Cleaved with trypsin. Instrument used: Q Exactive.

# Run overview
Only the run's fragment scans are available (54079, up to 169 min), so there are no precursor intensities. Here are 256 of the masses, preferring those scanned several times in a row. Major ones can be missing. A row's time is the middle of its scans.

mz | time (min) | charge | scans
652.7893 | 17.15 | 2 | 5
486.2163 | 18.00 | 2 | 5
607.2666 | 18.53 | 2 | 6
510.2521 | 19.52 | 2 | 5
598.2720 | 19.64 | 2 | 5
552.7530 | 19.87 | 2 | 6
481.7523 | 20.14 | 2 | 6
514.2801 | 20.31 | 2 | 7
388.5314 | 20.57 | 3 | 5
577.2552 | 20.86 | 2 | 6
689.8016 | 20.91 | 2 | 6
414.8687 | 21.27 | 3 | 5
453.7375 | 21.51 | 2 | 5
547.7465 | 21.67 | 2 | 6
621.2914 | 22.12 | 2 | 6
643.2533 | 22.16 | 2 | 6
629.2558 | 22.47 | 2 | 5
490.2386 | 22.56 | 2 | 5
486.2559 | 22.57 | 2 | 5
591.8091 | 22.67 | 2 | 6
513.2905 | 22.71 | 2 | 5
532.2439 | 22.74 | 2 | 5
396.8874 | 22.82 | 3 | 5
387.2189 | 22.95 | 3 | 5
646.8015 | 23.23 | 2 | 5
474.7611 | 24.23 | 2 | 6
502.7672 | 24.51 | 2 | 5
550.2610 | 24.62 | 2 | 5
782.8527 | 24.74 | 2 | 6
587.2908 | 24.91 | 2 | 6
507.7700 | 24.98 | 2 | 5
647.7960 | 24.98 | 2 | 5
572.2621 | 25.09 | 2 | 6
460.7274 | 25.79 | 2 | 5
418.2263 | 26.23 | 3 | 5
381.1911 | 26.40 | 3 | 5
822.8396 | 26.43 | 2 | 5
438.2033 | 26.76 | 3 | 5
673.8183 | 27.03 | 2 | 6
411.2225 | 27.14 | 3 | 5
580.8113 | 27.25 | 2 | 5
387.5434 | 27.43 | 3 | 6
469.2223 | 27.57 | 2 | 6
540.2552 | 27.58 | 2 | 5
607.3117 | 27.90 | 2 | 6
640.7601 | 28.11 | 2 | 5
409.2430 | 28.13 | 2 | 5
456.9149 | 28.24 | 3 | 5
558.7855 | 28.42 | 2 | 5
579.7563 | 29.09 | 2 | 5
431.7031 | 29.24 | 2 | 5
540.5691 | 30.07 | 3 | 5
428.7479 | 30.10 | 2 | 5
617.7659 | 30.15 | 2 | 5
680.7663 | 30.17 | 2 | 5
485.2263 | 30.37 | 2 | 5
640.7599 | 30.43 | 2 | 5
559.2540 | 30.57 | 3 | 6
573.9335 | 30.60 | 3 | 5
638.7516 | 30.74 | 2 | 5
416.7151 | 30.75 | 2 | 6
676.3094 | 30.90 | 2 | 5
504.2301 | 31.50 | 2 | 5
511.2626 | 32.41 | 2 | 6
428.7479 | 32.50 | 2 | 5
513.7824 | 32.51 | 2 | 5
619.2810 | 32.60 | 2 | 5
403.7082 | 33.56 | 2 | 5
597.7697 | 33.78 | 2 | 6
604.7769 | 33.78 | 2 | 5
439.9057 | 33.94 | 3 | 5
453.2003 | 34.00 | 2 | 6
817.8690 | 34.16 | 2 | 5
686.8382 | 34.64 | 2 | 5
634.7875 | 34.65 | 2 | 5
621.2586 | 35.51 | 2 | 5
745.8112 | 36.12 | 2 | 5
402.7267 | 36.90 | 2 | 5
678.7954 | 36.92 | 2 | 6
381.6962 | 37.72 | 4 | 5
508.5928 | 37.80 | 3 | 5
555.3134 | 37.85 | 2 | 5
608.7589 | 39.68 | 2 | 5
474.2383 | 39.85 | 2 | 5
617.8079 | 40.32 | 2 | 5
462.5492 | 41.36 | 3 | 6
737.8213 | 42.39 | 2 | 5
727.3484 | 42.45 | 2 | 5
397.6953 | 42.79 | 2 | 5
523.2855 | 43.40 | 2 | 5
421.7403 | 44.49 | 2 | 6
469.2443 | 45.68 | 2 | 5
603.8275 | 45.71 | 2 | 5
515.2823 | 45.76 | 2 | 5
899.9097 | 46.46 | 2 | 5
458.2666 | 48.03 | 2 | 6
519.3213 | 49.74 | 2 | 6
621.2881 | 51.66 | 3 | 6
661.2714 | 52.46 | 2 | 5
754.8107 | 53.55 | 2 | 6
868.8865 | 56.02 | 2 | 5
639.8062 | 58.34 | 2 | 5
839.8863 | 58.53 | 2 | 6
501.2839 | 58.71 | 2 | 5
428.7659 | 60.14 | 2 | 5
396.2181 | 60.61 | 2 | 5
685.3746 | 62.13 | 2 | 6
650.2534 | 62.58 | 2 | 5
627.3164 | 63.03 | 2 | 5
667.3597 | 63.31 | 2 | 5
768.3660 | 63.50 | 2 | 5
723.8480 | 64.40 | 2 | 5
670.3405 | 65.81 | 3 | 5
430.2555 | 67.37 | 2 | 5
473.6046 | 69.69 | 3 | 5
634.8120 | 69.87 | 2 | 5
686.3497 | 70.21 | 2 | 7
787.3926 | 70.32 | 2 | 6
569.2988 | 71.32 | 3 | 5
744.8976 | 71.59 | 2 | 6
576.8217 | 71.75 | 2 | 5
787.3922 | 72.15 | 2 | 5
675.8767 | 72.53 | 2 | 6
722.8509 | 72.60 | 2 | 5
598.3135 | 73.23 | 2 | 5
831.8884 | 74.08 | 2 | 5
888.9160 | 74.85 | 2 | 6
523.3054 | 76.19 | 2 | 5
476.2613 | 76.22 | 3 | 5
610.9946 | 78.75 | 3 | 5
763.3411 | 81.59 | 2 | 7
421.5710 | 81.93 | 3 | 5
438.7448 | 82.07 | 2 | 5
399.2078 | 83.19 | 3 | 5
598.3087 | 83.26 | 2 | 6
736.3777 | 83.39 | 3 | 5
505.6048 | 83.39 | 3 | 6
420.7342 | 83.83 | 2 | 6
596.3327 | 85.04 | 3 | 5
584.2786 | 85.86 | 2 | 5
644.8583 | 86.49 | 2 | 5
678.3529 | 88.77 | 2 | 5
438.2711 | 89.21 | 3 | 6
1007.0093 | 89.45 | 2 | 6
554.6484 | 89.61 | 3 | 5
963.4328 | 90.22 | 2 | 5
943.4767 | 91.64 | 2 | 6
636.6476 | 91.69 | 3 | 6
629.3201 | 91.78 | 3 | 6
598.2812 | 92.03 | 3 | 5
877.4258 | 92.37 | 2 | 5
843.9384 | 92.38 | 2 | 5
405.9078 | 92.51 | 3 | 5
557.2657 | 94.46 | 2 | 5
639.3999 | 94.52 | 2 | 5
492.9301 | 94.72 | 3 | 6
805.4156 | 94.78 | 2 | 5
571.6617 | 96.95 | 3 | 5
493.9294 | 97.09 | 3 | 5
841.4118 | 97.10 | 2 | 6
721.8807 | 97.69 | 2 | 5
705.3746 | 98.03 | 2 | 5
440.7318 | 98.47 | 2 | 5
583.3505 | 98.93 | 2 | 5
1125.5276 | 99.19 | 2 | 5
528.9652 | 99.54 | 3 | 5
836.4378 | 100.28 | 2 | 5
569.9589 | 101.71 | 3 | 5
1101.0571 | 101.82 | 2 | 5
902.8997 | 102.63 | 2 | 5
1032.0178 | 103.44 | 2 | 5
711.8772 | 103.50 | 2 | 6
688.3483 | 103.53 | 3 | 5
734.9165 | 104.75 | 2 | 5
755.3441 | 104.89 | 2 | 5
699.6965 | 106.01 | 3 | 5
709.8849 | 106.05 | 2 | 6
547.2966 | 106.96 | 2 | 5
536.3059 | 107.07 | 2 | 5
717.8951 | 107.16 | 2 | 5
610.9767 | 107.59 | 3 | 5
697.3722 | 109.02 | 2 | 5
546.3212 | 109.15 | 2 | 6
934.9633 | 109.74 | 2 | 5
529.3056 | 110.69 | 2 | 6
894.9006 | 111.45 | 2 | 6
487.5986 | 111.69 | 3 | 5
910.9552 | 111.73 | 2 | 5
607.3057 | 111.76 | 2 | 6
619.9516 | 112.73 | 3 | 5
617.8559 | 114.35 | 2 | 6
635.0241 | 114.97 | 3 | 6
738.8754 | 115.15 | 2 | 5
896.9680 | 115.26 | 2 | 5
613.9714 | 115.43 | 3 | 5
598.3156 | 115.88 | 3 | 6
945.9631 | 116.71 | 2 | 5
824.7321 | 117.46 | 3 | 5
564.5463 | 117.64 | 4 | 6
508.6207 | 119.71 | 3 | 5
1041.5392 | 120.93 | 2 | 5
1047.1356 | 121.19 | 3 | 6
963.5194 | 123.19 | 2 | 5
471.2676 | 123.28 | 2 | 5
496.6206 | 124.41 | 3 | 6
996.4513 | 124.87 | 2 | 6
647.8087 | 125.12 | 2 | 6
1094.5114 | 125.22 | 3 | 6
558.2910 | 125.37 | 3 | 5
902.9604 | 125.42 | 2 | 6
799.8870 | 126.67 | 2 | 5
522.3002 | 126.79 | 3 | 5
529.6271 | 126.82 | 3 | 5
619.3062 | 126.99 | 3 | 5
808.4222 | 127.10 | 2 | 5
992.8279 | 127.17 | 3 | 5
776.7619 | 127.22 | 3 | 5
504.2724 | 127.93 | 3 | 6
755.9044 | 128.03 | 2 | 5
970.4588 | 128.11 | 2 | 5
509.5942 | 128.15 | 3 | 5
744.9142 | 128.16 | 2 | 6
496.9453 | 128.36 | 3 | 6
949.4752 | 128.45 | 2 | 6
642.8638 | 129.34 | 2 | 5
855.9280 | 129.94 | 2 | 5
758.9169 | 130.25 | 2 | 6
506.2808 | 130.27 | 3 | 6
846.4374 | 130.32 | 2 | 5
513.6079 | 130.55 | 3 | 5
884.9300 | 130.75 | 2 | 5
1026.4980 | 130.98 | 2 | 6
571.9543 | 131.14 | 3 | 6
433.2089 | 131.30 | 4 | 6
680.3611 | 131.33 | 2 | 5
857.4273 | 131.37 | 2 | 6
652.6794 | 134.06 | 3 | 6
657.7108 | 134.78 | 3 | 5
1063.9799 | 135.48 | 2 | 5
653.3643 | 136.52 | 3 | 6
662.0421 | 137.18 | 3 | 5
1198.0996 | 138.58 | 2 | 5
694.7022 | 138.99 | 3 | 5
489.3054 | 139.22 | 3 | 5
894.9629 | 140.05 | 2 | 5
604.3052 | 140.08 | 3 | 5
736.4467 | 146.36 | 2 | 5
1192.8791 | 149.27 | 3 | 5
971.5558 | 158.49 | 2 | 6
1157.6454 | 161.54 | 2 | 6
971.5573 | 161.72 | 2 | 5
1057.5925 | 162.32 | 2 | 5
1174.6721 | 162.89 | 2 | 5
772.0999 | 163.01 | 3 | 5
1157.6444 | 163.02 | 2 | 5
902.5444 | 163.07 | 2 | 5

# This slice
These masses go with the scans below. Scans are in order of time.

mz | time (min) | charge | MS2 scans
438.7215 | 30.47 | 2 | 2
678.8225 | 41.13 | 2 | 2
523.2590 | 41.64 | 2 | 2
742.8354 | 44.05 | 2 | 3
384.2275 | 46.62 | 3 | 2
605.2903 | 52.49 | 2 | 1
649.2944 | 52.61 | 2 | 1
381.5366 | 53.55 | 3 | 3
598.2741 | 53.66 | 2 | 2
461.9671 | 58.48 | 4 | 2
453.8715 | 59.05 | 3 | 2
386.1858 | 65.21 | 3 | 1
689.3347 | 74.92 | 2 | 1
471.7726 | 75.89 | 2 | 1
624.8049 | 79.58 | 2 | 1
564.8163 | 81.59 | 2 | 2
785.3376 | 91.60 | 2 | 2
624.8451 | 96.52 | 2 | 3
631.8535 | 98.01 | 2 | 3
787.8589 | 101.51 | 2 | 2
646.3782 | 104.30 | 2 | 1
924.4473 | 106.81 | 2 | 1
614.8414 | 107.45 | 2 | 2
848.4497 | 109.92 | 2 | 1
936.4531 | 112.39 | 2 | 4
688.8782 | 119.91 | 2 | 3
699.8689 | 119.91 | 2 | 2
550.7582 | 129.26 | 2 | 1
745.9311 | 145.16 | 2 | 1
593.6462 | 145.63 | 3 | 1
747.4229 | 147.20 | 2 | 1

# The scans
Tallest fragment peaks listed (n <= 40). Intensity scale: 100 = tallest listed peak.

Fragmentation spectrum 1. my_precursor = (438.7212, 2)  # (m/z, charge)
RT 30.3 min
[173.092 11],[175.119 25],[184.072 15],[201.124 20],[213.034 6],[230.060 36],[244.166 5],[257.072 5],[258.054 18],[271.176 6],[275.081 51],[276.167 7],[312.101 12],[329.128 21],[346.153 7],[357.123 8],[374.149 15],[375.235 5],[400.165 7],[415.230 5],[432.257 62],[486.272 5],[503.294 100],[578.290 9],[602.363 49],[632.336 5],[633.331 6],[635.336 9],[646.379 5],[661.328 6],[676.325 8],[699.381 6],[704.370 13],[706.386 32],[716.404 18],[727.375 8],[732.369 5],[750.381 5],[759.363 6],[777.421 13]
Top candidate: C[+57.0215]NVAGSIR (99%)
Identified fragments: y5 (503.294); y4 (432.257); b2 (275.081); y6 (602.363); y1 (175.119); int. SI (201.124); b2-NH3 (258.054); y7 (716.404); b3 (374.149); b3-NH3 (357.123); a3 (346.153); y7-NH3 (699.381); y2-NH3 (271.176); b2-H2O (257.072); y5-NH3 (486.272); y4-NH3 (415.230); y3 (375.235)

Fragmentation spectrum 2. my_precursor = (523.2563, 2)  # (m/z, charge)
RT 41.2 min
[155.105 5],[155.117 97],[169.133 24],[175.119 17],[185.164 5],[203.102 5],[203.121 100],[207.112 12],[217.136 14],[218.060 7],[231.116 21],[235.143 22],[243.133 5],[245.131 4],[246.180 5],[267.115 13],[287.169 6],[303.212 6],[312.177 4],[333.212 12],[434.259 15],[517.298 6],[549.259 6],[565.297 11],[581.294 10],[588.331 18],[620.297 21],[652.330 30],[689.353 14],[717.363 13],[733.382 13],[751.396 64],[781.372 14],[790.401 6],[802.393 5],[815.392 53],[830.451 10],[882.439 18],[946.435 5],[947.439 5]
Top candidate: VMYAM[+15.9949]TSVK (99%)
Identified fragments: a2 (203.121); y7-CH4SO (751.396); y7 (815.392); y6 (652.330); b2 (231.116); y6-CH4SO (588.331); y8-CH4SO (882.439); y4 (434.259); y3 (333.212); y5 (581.294); y5-CH4SO (517.298); y8+i (947.439); y8 (946.435); y2 (246.180)

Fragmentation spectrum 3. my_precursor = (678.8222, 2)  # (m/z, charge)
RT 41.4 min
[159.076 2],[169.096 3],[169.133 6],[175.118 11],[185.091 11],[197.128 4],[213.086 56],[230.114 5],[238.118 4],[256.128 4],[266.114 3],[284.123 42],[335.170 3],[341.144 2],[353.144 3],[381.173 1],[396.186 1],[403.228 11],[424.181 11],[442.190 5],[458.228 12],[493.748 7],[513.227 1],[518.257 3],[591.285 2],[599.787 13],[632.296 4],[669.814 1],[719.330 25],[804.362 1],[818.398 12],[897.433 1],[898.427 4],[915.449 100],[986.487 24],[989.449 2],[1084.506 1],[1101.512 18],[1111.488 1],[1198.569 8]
Top candidate: GTPGFTTGKPEDK + a sodium ion in place of a proton (+21.982 Da) (site open) (35%)
Identified fragments: y2 (284.123); b8 (719.330); y10 (1101.512); y11²⁺ (599.787); y11 (1198.569); b3-H2O (238.118); b3 (256.128); y2-H2O (266.114); b2 (159.076); y10-NH3 (1084.506); parent-H2O²⁺ (669.814); y8 (897.433)

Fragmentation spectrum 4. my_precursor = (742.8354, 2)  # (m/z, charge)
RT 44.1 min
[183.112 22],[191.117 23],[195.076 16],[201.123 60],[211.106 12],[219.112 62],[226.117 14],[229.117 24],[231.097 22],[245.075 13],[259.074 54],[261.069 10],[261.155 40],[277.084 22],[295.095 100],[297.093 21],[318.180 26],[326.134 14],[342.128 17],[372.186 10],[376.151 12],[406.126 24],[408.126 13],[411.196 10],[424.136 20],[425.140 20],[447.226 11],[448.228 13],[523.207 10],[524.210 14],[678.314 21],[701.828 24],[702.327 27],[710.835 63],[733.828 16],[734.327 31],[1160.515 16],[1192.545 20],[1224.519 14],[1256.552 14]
Top candidate: EVDEQM[+15.9949]INVQNK, carrying a sodium ion in place of a proton (+21.982 Da) at an undetermined site (15%); else EVDEQM[+15.9949]LNVQNK with a sodium ion in place of a proton (+21.982 Da) (unlocalised) (15%)
Mass alone cannot separate the I and L versions.
Identified fragments, assuming the first: parent-CH4SO²⁺ (710.835); a2 (201.123); y2 (261.155); parent-NH3²⁺ (734.327); b2 (229.117); y11²⁺ (678.314); parent-H2O²⁺ (733.828); b10-CH4SO (1160.515); b3-H2O (326.134); y10 (1256.552); b10 (1224.519); b2-H2O (211.106); y3-NH3 (372.186)

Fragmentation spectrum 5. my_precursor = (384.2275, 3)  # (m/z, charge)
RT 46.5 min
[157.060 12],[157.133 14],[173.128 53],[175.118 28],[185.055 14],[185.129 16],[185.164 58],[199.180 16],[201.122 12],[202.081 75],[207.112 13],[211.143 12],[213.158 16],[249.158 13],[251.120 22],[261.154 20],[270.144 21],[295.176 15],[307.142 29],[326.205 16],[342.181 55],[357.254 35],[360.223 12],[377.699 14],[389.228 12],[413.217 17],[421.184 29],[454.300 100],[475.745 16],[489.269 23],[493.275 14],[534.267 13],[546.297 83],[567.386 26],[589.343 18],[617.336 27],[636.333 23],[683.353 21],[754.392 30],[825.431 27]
Top candidate: VLIAAHGNSIR (99%)
Identified fragments: y5 (546.297); a2 (185.164); y6²⁺ (342.181); y7 (754.392); y1 (175.118); y8 (825.431); y4 (489.269); y6 (683.353); y8²⁺ (413.217); b2 (213.158); y7²⁺ (377.699)

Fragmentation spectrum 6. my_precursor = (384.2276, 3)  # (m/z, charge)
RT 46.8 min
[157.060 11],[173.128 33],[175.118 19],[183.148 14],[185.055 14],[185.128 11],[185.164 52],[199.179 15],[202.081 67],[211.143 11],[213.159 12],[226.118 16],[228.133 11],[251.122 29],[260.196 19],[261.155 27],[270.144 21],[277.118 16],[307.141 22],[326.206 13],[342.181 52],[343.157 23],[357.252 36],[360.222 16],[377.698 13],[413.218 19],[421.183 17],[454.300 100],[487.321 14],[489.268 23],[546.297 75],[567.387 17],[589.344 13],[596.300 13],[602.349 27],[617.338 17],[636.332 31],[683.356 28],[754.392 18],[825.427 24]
Same precursor as scan 5 and at about the same time. The peaks in common include scan 5's y1, y5, y6, y6²⁺, y7, y7²⁺, y8 and y8²⁺.
Top candidate: VLIAAHGNSIR (99%)
Identified fragments: y5 (546.297); y6²⁺ (342.181); a2 (185.164); y6 (683.356); y8 (825.427); y1 (175.118); y8²⁺ (413.218); y7 (754.392); y7²⁺ (377.698); b2 (213.159)

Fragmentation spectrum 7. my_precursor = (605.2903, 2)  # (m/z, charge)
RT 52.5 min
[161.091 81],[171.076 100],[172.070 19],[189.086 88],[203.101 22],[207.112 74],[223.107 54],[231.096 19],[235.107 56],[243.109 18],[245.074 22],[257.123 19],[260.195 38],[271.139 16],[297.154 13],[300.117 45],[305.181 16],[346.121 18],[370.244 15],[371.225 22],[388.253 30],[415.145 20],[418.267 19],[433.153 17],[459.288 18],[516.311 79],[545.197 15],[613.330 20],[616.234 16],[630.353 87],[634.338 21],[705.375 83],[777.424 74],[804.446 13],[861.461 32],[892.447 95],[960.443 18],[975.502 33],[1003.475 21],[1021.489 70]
Top candidate: unassigned

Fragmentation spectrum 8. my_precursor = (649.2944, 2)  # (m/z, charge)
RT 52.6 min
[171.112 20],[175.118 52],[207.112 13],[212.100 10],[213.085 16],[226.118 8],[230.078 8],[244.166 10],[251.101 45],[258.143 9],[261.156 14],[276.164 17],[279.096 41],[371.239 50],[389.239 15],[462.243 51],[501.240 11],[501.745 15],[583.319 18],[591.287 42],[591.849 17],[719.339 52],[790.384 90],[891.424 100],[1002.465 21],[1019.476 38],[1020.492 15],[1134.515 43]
Top candidate: YDQALQAGM[+15.9949]ER (98%)
Identified fragments: y8 (891.424); b7 (790.384); b6 (719.339); y1 (175.118); a2 (251.101); y10 (1134.515); b5 (591.287); b2 (279.096); y9 (1019.476); y9-NH3 (1002.465); y9-NH3²⁺ (501.745); y9-H2O²⁺ (501.240)

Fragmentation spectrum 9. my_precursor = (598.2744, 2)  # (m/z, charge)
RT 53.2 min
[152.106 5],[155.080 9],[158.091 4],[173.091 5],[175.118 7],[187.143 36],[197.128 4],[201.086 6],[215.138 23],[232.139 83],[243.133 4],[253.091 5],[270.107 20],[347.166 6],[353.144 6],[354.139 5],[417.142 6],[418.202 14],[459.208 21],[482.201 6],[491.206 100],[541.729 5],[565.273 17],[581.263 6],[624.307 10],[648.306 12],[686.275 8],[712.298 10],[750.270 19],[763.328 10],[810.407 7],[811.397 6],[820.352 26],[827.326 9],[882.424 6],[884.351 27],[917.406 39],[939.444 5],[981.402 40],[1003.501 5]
Top candidate: LTPGDMFSDGR (75%)
Identified fragments: y9²⁺ (491.206); y2 (232.139); y9 (981.402); a2 (187.143); y8 (884.351); b2 (215.138); int. PGD (270.107); y6 (712.298); int. PG (155.080); y7 (827.326); y1 (175.118); y9-H2O²⁺ (482.201); y3 (347.166); y5 (581.263); y10²⁺ (541.729); y1-NH3 (158.091); b2-H2O (197.128)

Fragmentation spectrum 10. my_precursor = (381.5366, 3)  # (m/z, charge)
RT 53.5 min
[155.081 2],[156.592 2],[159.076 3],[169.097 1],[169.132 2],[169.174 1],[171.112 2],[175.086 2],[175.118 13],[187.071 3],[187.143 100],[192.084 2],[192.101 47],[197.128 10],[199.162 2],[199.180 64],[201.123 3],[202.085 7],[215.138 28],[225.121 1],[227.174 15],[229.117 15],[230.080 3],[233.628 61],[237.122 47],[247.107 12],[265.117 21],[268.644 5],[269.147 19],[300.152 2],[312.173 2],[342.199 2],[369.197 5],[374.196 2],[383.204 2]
Top candidate: YTIIDAPGHR (99%)
Identified fragments: y4²⁺ (233.628); a2 (237.122); b2 (265.117); y5²⁺ (269.147); y1 (175.118); b2-H2O (247.107); y3 (369.197); y7-H2O²⁺ (374.196); int. IDA (300.152); int. IID (342.199); y2 (312.173); y7²⁺ (383.204); y2²⁺ (156.592)

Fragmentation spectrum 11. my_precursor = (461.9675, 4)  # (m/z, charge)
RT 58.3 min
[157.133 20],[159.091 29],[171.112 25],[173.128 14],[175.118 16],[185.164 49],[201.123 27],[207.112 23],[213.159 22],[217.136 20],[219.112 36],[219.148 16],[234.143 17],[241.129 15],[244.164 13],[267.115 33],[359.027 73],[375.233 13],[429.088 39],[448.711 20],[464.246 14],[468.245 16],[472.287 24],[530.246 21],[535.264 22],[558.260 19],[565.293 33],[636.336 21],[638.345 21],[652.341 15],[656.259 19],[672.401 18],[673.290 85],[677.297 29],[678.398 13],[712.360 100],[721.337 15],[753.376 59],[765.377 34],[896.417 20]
Top candidate: TREGNDLYMEMKE[+14.0157]SK (55%); else TREGNDLYMEMK[+14.0157]ESK (30%)
Positional isomers that this scan does not fully resolve.
Identified fragments, assuming the first: b6 (673.290); y6 (765.377); y5 (636.336); y8²⁺ (530.246); y7 (896.417); y7²⁺ (448.711); b5 (558.260); b6-NH3 (656.259); y2 (234.143); b2-NH3 (241.129)

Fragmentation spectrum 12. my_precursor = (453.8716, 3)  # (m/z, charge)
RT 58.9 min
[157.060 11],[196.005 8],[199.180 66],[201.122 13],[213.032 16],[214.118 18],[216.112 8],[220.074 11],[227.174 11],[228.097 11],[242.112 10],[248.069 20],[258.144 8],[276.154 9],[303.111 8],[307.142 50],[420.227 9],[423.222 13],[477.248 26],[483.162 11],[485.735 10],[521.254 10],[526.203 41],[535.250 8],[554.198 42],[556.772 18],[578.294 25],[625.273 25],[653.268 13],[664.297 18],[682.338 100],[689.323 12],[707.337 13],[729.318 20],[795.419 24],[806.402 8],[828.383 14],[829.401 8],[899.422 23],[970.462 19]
Top candidate: SC[+57.0215]AAAAIDTGLC[+57.0215]K with a sodium ion in place of a proton (+21.982 Da); the site is not settled (90%)
Identified fragments: y2 (307.142); y4 (477.248); y5 (578.294); y8 (899.422); b2 (248.069); y9 (970.462); int. AAA (214.118); y11²⁺ (556.772); y7 (828.383); a2 (220.074); y10²⁺ (521.254); y9²⁺ (485.735); y3 (420.227); int. C[+57.0215]AA (303.111)

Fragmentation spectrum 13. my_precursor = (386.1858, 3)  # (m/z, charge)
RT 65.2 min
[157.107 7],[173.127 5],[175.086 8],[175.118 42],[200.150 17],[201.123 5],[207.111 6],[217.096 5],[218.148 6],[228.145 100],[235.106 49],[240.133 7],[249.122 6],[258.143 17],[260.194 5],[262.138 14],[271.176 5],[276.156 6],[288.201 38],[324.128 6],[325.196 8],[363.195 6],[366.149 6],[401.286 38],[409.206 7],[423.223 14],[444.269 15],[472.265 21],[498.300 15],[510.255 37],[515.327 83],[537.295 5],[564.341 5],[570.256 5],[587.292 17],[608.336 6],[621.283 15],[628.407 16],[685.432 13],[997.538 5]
Top candidate: RAPFDM[+15.9949]FEK (99%)
Identified fragments: b2 (228.145); b4 (472.265); y2-H2O (258.143); b5 (587.292); a2 (200.150); y5-CH4SO (621.283); a4 (444.269); y3 (423.223); b3 (325.196); y2 (276.156); y4 (570.256)

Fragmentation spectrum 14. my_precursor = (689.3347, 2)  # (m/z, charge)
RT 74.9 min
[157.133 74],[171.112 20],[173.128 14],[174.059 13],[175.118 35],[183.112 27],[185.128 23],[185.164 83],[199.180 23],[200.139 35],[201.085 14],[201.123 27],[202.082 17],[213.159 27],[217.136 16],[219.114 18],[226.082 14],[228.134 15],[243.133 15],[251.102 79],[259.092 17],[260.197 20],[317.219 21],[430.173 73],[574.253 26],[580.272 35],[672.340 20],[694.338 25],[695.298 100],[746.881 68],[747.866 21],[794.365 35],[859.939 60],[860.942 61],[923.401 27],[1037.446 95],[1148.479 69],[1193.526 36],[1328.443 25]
Top candidate: no confident match

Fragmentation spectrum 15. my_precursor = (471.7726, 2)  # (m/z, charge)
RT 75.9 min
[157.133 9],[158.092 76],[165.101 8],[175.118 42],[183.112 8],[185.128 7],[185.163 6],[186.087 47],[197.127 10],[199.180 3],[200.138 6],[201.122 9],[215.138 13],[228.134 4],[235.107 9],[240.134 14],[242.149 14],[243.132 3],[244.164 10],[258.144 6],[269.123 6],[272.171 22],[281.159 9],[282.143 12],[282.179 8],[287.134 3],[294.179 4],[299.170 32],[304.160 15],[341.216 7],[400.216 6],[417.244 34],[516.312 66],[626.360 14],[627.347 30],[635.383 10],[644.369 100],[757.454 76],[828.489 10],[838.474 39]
Top candidate: NALQVLER (99%)
Identified fragments: y5 (644.369); a2 (158.092); y6 (757.454); y4 (516.312); b2 (186.087); y1 (175.118); y3 (417.244); b3 (299.170); y5-NH3 (627.347); y2 (304.160); y5-H2O (626.360); int. LQ (242.149); int. LE-CO (215.138); b3-NH3 (282.143); y7 (828.489); b3-H2O (281.159); int. AL-CO (157.133); int. LQV (341.216); int. AL (185.128); y3-NH3 (400.216); int. QV-CO (200.138); int. QV (228.134); y2-NH3 (287.134); int. LE (243.132)

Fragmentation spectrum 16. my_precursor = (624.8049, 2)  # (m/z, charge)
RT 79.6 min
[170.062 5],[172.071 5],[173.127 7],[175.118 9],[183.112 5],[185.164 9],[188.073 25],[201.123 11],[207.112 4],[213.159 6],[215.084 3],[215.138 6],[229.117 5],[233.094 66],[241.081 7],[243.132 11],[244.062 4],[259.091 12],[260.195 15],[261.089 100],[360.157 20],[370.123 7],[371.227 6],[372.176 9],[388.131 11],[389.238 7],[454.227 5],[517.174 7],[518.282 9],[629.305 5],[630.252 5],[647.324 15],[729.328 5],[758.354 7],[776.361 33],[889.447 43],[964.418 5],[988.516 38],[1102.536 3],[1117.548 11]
Top candidate: MEVLEEEELK (99%)
Identified fragments: b2 (261.089); a2 (233.094); y7 (889.447); y8 (988.516); y6 (776.361); b3 (360.157); y5 (647.324); y2 (260.195); int. EE (259.091); int. EEE (388.131); y9 (1117.548); int. LE (243.132); int. EV-CO (201.123); int. VL-CO (185.164); int. LEE (372.176); y4 (518.282); int. EEE-H2O (370.123); y3 (389.238); int. EE-H2O (241.081); int. EEEE (517.174); y6-H2O (758.354); y3-H2O (371.227); int. VL (213.159); int. LE-CO (215.138); int. EV (229.117); y5-H2O (629.305)

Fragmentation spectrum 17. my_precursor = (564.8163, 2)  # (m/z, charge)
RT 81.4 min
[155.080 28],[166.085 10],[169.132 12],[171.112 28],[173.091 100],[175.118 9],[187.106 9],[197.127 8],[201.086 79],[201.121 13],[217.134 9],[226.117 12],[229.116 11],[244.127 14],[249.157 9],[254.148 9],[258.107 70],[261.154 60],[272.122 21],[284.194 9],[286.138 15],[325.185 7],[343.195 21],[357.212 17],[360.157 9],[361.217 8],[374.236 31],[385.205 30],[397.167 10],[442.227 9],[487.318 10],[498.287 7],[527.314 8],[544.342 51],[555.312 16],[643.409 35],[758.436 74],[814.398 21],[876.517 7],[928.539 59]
Top candidate: unknown

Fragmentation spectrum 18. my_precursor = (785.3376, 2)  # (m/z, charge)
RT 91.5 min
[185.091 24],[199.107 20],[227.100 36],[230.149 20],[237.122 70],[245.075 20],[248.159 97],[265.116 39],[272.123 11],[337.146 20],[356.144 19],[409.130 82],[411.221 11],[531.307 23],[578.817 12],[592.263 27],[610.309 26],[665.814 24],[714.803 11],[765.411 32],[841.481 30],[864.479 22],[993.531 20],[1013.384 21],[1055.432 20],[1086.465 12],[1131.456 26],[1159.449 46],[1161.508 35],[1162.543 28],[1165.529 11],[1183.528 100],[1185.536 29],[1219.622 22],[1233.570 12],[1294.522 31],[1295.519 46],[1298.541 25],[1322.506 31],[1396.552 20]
Top candidate: AAEDPEFETFYTK, carrying a sodium ion in place of a proton (+21.982 Da) at an undetermined site (40%)
Identified fragments: y9 (1183.528); y2 (248.159); a11+i (1295.519); b10 (1159.449); b11 (1322.506); a11 (1294.522); y9²⁺ (592.263); a10 (1131.456); y10 (1298.541); y2-H2O (230.149); y8 (1086.465); y3 (411.221); b3 (272.123)

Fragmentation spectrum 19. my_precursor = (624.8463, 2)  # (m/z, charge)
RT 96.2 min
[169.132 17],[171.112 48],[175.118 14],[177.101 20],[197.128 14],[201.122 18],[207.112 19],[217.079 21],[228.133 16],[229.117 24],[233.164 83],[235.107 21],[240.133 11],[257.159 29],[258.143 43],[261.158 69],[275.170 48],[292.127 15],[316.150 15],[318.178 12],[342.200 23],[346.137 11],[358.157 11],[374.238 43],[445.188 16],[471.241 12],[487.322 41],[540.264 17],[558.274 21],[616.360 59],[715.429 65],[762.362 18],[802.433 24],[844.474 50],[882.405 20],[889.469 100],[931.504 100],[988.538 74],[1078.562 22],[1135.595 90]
Top candidate: IGFSEVELVQK (99%)
Identified fragments: y8 (931.504); y10 (1135.595); y6 (715.429); y5 (616.360); y7 (844.474); y2 (275.170); b2 (171.112); y2-NH3 (258.143); y3 (374.238); y4 (487.322); y2-H2O (257.159); int. EV (229.117); int. VEL (342.200); y9 (1078.562); int. SE (217.079); int. FS (235.107); int. FS-CO (207.112); b7 (762.362); int. EV-CO (201.122); int. SEVE (445.188); int. VQ (228.133); int. GFS (292.127); int. SEV (316.150); b3 (318.178); int. EVEL (471.241); int. EVE (358.157)

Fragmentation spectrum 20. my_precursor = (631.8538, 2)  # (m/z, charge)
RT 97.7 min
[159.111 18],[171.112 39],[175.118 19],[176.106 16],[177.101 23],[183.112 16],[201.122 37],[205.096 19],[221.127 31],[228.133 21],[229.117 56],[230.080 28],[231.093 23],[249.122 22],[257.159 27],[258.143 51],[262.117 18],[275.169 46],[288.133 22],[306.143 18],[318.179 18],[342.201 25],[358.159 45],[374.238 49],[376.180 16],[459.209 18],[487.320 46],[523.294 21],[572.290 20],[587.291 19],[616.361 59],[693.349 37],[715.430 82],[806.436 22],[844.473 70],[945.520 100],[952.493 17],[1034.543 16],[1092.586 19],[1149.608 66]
Relative to scan 19, the neutral mass is about 14.01 Da heavier. Recurring here: scan 19's b2, b3, y2, y3, y4, y5 and y6. Moved by the same mass: that scan's y8 to 945.520, y9 to 1092.586, y10 to 1149.608.
Top candidate: IGFSE[+14.0157]VELVQK (55%)
Identified fragments: y8 (945.520); y6 (715.430); y10 (1149.608); y5 (616.361); int. VE (229.117); y2-NH3 (258.143); y3 (374.238); y2 (275.169); y4 (487.320); b2 (171.112); int. VE-CO (201.122); y2-H2O (257.159); int. VEL (342.201); int. GF-CO (177.101); int. VQ (228.133); y9 (1092.586); int. GF (205.096); b3 (318.179); int. SE[+14.0157]VE (459.209)

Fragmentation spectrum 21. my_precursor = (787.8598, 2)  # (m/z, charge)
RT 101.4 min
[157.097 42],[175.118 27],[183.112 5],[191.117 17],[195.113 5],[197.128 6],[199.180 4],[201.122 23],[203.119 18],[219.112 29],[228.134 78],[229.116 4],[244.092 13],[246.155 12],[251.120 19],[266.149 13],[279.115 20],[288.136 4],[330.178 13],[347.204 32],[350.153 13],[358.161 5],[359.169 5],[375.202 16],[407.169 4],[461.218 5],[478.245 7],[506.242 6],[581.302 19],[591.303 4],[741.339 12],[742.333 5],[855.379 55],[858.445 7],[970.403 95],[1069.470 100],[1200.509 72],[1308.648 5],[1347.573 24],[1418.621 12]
Top candidate: GVAFMVDNC[+47.9847]SRTAR (85%)
Identified fragments: y9 (1069.470); y8 (970.403); b3 (228.134); y10 (1200.509); y7 (855.379); b2 (157.097); y3 (347.204); int. AF (219.112); y1 (175.118); y11 (1347.573); int. FM (279.115); int. FM-CO (251.120); int. AF-CO (191.117); b4 (375.202); int. AFM (350.153); y3-NH3 (330.178); y12 (1418.621); y6 (741.339); y2 (246.155); a5 (478.245); b5 (506.242)

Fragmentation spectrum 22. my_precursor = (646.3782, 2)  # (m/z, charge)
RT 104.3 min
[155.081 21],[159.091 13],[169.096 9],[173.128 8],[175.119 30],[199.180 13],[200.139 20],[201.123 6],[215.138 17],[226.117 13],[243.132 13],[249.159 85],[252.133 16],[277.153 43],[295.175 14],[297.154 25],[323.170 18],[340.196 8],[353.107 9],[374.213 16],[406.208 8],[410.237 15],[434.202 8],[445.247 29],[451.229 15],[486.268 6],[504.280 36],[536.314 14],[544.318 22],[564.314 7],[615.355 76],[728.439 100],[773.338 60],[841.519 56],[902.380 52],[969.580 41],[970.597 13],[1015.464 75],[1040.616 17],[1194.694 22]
Top candidate: PGPAQLLAVAGAAR (99%)
Identified fragments: y8 (728.439); y7 (615.355); y9 (841.519); y10 (969.580); y1 (175.119); y5 (445.247); int. PAQ (297.154); y6 (544.318); y13 (1194.694); b2 (155.081); b4 (323.170); y11 (1040.616); b3 (252.133); y4 (374.213); int. PAQL (410.237); b5 (451.229); a4 (295.175); a6 (536.314); int. GPA (226.117); int. PA (169.096); b5-NH3 (434.202); b6 (564.314)

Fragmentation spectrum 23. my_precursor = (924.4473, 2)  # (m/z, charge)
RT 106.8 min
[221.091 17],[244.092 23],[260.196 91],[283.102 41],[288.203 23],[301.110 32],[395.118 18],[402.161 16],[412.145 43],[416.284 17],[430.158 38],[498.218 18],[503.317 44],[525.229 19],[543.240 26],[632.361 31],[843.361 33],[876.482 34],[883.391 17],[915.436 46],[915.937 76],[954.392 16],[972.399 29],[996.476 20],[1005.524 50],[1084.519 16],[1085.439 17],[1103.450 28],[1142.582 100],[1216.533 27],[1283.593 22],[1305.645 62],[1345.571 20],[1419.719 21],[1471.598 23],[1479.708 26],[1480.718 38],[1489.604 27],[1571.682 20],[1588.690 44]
Top candidate: unidentified

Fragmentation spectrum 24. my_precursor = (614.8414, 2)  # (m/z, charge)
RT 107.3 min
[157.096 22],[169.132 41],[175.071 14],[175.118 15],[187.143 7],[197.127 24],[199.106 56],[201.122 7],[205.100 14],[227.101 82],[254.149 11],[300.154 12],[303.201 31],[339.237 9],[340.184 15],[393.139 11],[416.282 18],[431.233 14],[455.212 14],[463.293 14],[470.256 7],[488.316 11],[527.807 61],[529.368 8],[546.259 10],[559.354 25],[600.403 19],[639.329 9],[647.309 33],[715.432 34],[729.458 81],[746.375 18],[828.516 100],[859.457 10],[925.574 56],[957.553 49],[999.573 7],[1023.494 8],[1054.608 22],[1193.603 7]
Top candidate: DGMPVGLAVTLR (75%); else DGMPVGIAVTLR (20%)
Mass alone cannot separate the I and L versions.
Identified fragments, assuming the first: y8 (828.516); y7 (729.458); y9 (925.574); y5 (559.354); y1 (175.118); y9²⁺ (463.293); y4 (488.316); int. PVG (254.149)

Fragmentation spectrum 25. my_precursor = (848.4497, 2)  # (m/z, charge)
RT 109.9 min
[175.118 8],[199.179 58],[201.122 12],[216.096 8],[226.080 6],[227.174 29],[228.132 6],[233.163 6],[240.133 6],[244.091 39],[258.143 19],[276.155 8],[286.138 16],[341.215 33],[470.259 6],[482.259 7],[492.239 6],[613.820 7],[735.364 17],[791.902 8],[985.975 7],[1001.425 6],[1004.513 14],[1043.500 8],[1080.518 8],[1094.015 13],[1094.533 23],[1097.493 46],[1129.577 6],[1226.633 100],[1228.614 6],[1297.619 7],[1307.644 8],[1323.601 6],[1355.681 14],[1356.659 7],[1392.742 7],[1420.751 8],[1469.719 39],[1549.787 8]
Top candidate: no reliable match

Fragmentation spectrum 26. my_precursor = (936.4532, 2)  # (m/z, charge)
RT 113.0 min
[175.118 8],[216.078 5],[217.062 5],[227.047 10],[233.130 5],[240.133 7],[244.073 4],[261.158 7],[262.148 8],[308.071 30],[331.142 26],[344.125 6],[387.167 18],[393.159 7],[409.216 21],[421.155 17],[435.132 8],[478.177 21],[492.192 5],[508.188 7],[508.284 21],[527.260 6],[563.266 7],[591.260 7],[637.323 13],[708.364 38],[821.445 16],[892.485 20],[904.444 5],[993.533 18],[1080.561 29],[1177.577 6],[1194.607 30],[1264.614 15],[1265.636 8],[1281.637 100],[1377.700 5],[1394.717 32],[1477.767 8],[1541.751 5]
Top candidate: none found

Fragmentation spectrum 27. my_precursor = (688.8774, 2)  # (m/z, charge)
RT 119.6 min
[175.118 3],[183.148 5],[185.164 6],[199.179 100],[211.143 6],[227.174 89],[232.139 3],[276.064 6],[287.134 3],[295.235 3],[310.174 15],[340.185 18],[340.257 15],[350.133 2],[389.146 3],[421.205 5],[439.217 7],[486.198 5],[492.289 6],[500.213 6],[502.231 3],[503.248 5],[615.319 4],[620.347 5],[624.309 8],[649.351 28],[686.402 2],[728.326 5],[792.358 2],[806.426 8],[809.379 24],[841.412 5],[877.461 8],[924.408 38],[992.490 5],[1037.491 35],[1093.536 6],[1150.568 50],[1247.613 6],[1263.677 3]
Top candidate: IILLDC[+57.0215]PLEYK (99%)
Identified fragments: a2 (199.179); b2 (227.174); y9 (1150.568); y7 (924.408); y8 (1037.491); y5 (649.351); y6 (809.379); int. PLE (340.185); b3 (340.257); y2 (310.174); y3 (439.217); int. C[+57.0215]PLE (500.213); int. PL (211.143); int. DC[+57.0215] (276.064); y3-H2O (421.205); int. LDC[+57.0215]P (486.198); int. PL-CO (183.148); int. PLEY (503.248); int. LDC[+57.0215] (389.146); int. LLDC[+57.0215] (502.231); y6-NH3 (792.358)

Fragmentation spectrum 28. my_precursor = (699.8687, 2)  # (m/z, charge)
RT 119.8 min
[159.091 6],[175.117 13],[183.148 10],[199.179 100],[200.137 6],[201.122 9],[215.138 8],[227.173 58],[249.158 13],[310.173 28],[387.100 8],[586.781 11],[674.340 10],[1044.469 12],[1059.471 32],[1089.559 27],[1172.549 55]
Top candidate: IILLDC[+57.0215]PLEYK with a sodium ion in place of a proton (+21.982 Da); the site is not settled (40%)
Identified fragments: a2 (199.179); b2 (227.173); y9 (1172.549); y8 (1059.471); y2 (310.173); b9 (1089.559); y9²⁺ (586.781)

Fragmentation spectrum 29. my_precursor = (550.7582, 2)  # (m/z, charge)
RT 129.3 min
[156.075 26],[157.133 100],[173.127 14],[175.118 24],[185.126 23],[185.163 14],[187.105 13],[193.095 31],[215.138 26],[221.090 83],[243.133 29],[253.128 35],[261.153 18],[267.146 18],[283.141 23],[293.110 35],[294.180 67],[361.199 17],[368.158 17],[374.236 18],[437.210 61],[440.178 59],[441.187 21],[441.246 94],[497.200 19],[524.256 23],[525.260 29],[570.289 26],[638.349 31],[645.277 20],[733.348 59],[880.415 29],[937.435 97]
Top candidate: YGFYEFFK (99%)
Identified fragments: y7 (937.435); y3 (441.246); b2 (221.090); y2 (294.180); y5 (733.348); int. FYE (440.178); int. YE (293.110); a2 (193.095); y6 (880.415); y4 (570.289); int. GFYE (497.200); b3 (368.158)

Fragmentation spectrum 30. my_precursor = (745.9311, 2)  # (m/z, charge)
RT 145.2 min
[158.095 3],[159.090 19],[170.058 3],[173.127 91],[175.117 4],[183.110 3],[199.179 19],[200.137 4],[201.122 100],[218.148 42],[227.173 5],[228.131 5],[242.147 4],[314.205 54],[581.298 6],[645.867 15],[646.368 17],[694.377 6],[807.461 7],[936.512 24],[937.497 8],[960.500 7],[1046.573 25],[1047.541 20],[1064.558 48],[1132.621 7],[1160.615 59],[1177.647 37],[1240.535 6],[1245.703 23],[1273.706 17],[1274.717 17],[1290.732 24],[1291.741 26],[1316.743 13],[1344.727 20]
Top candidate: not identified

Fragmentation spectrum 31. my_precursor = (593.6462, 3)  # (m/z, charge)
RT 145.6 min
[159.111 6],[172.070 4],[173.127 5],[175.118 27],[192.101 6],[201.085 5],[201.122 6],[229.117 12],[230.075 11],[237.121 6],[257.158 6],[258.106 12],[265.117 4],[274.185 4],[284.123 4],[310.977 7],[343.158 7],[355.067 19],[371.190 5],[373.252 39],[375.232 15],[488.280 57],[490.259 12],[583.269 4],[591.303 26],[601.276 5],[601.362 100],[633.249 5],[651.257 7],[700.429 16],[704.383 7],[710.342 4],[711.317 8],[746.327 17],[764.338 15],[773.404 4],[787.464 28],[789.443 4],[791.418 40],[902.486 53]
Top candidate: YTEGAELIDSVLDVVR (99%)
Identified fragments: y5 (601.362); y4 (488.280); y8 (902.486); y3 (373.252); y7 (787.464); y1 (175.118); b7-H2O (746.327); y6 (700.429); b7 (764.338); int. ID (229.117); int. EGA (258.106); b6 (651.257); a2 (237.121); int. ID-CO (201.122); y2-NH3 (257.158); int. AE (201.085); b6-H2O (633.249); int. GAEL (371.190); y2 (274.185); b2 (265.117)

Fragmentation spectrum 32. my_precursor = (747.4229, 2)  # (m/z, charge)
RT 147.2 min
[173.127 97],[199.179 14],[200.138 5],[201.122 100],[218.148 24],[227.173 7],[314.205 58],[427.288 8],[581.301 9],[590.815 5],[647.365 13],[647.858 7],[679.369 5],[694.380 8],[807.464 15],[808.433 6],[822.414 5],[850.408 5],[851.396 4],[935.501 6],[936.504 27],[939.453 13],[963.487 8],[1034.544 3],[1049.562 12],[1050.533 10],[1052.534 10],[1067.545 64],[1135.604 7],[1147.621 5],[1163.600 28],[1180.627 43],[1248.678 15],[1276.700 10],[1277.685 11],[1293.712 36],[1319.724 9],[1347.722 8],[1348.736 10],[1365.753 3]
Top candidate: no confident match

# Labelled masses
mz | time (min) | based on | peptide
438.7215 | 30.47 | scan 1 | C[+57.0215]NVAGSIR
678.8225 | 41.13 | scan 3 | GTPGFTTGKPEDK with a sodium ion in place of a proton (+21.982 Da) (unlocalised) (only a guess)
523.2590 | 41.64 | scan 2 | VMYAM[+15.9949]TSVK
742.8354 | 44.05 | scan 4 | EVDEQM[+15.9949]INVQNK and a sodium ion in place of a proton (+21.982 Da), position not fixed by the fragments (only a guess)
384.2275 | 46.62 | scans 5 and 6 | VLIAAHGNSIR
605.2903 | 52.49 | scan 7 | unknown
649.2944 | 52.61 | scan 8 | YDQALQAGM[+15.9949]ER
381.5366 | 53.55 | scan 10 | YTIIDAPGHR
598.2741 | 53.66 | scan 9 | LTPGDMFSDGR (uncertain)
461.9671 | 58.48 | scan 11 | TREGNDLYMEMKE[+14.0157]SK (site uncertain)
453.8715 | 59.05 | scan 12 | SC[+57.0215]AAAAIDTGLC[+57.0215]K and a sodium ion in place of a proton (+21.982 Da), position not fixed by the fragments
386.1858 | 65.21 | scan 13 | RAPFDM[+15.9949]FEK
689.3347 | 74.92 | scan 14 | unknown
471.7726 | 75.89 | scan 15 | NALQVLER
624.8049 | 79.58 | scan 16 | MEVLEEEELK
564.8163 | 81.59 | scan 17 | unknown
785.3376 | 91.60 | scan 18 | AAEDPEFETFYTK + a sodium ion in place of a proton (+21.982 Da) (site open) (only a guess)
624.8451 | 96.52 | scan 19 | IGFSEVELVQK
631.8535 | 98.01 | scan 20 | IGFSE[+14.0157]VELVQK (uncertain)
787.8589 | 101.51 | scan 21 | GVAFMVDNC[+47.9847]SRTAR
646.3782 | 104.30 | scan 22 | PGPAQLLAVAGAAR
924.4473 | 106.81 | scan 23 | unknown
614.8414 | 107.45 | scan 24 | DGMPVGLAVTLR (I or L uncertain)
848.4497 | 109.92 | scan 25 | unknown
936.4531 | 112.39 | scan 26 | unknown
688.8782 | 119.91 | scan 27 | IILLDC[+57.0215]PLEYK
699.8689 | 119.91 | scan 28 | IILLDC[+57.0215]PLEYK with a sodium ion in place of a proton (+21.982 Da) (unlocalised) (only a guess)
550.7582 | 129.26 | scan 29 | YGFYEFFK
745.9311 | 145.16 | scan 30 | unknown
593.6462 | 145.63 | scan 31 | YTEGAELIDSVLDVVR
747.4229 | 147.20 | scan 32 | unknown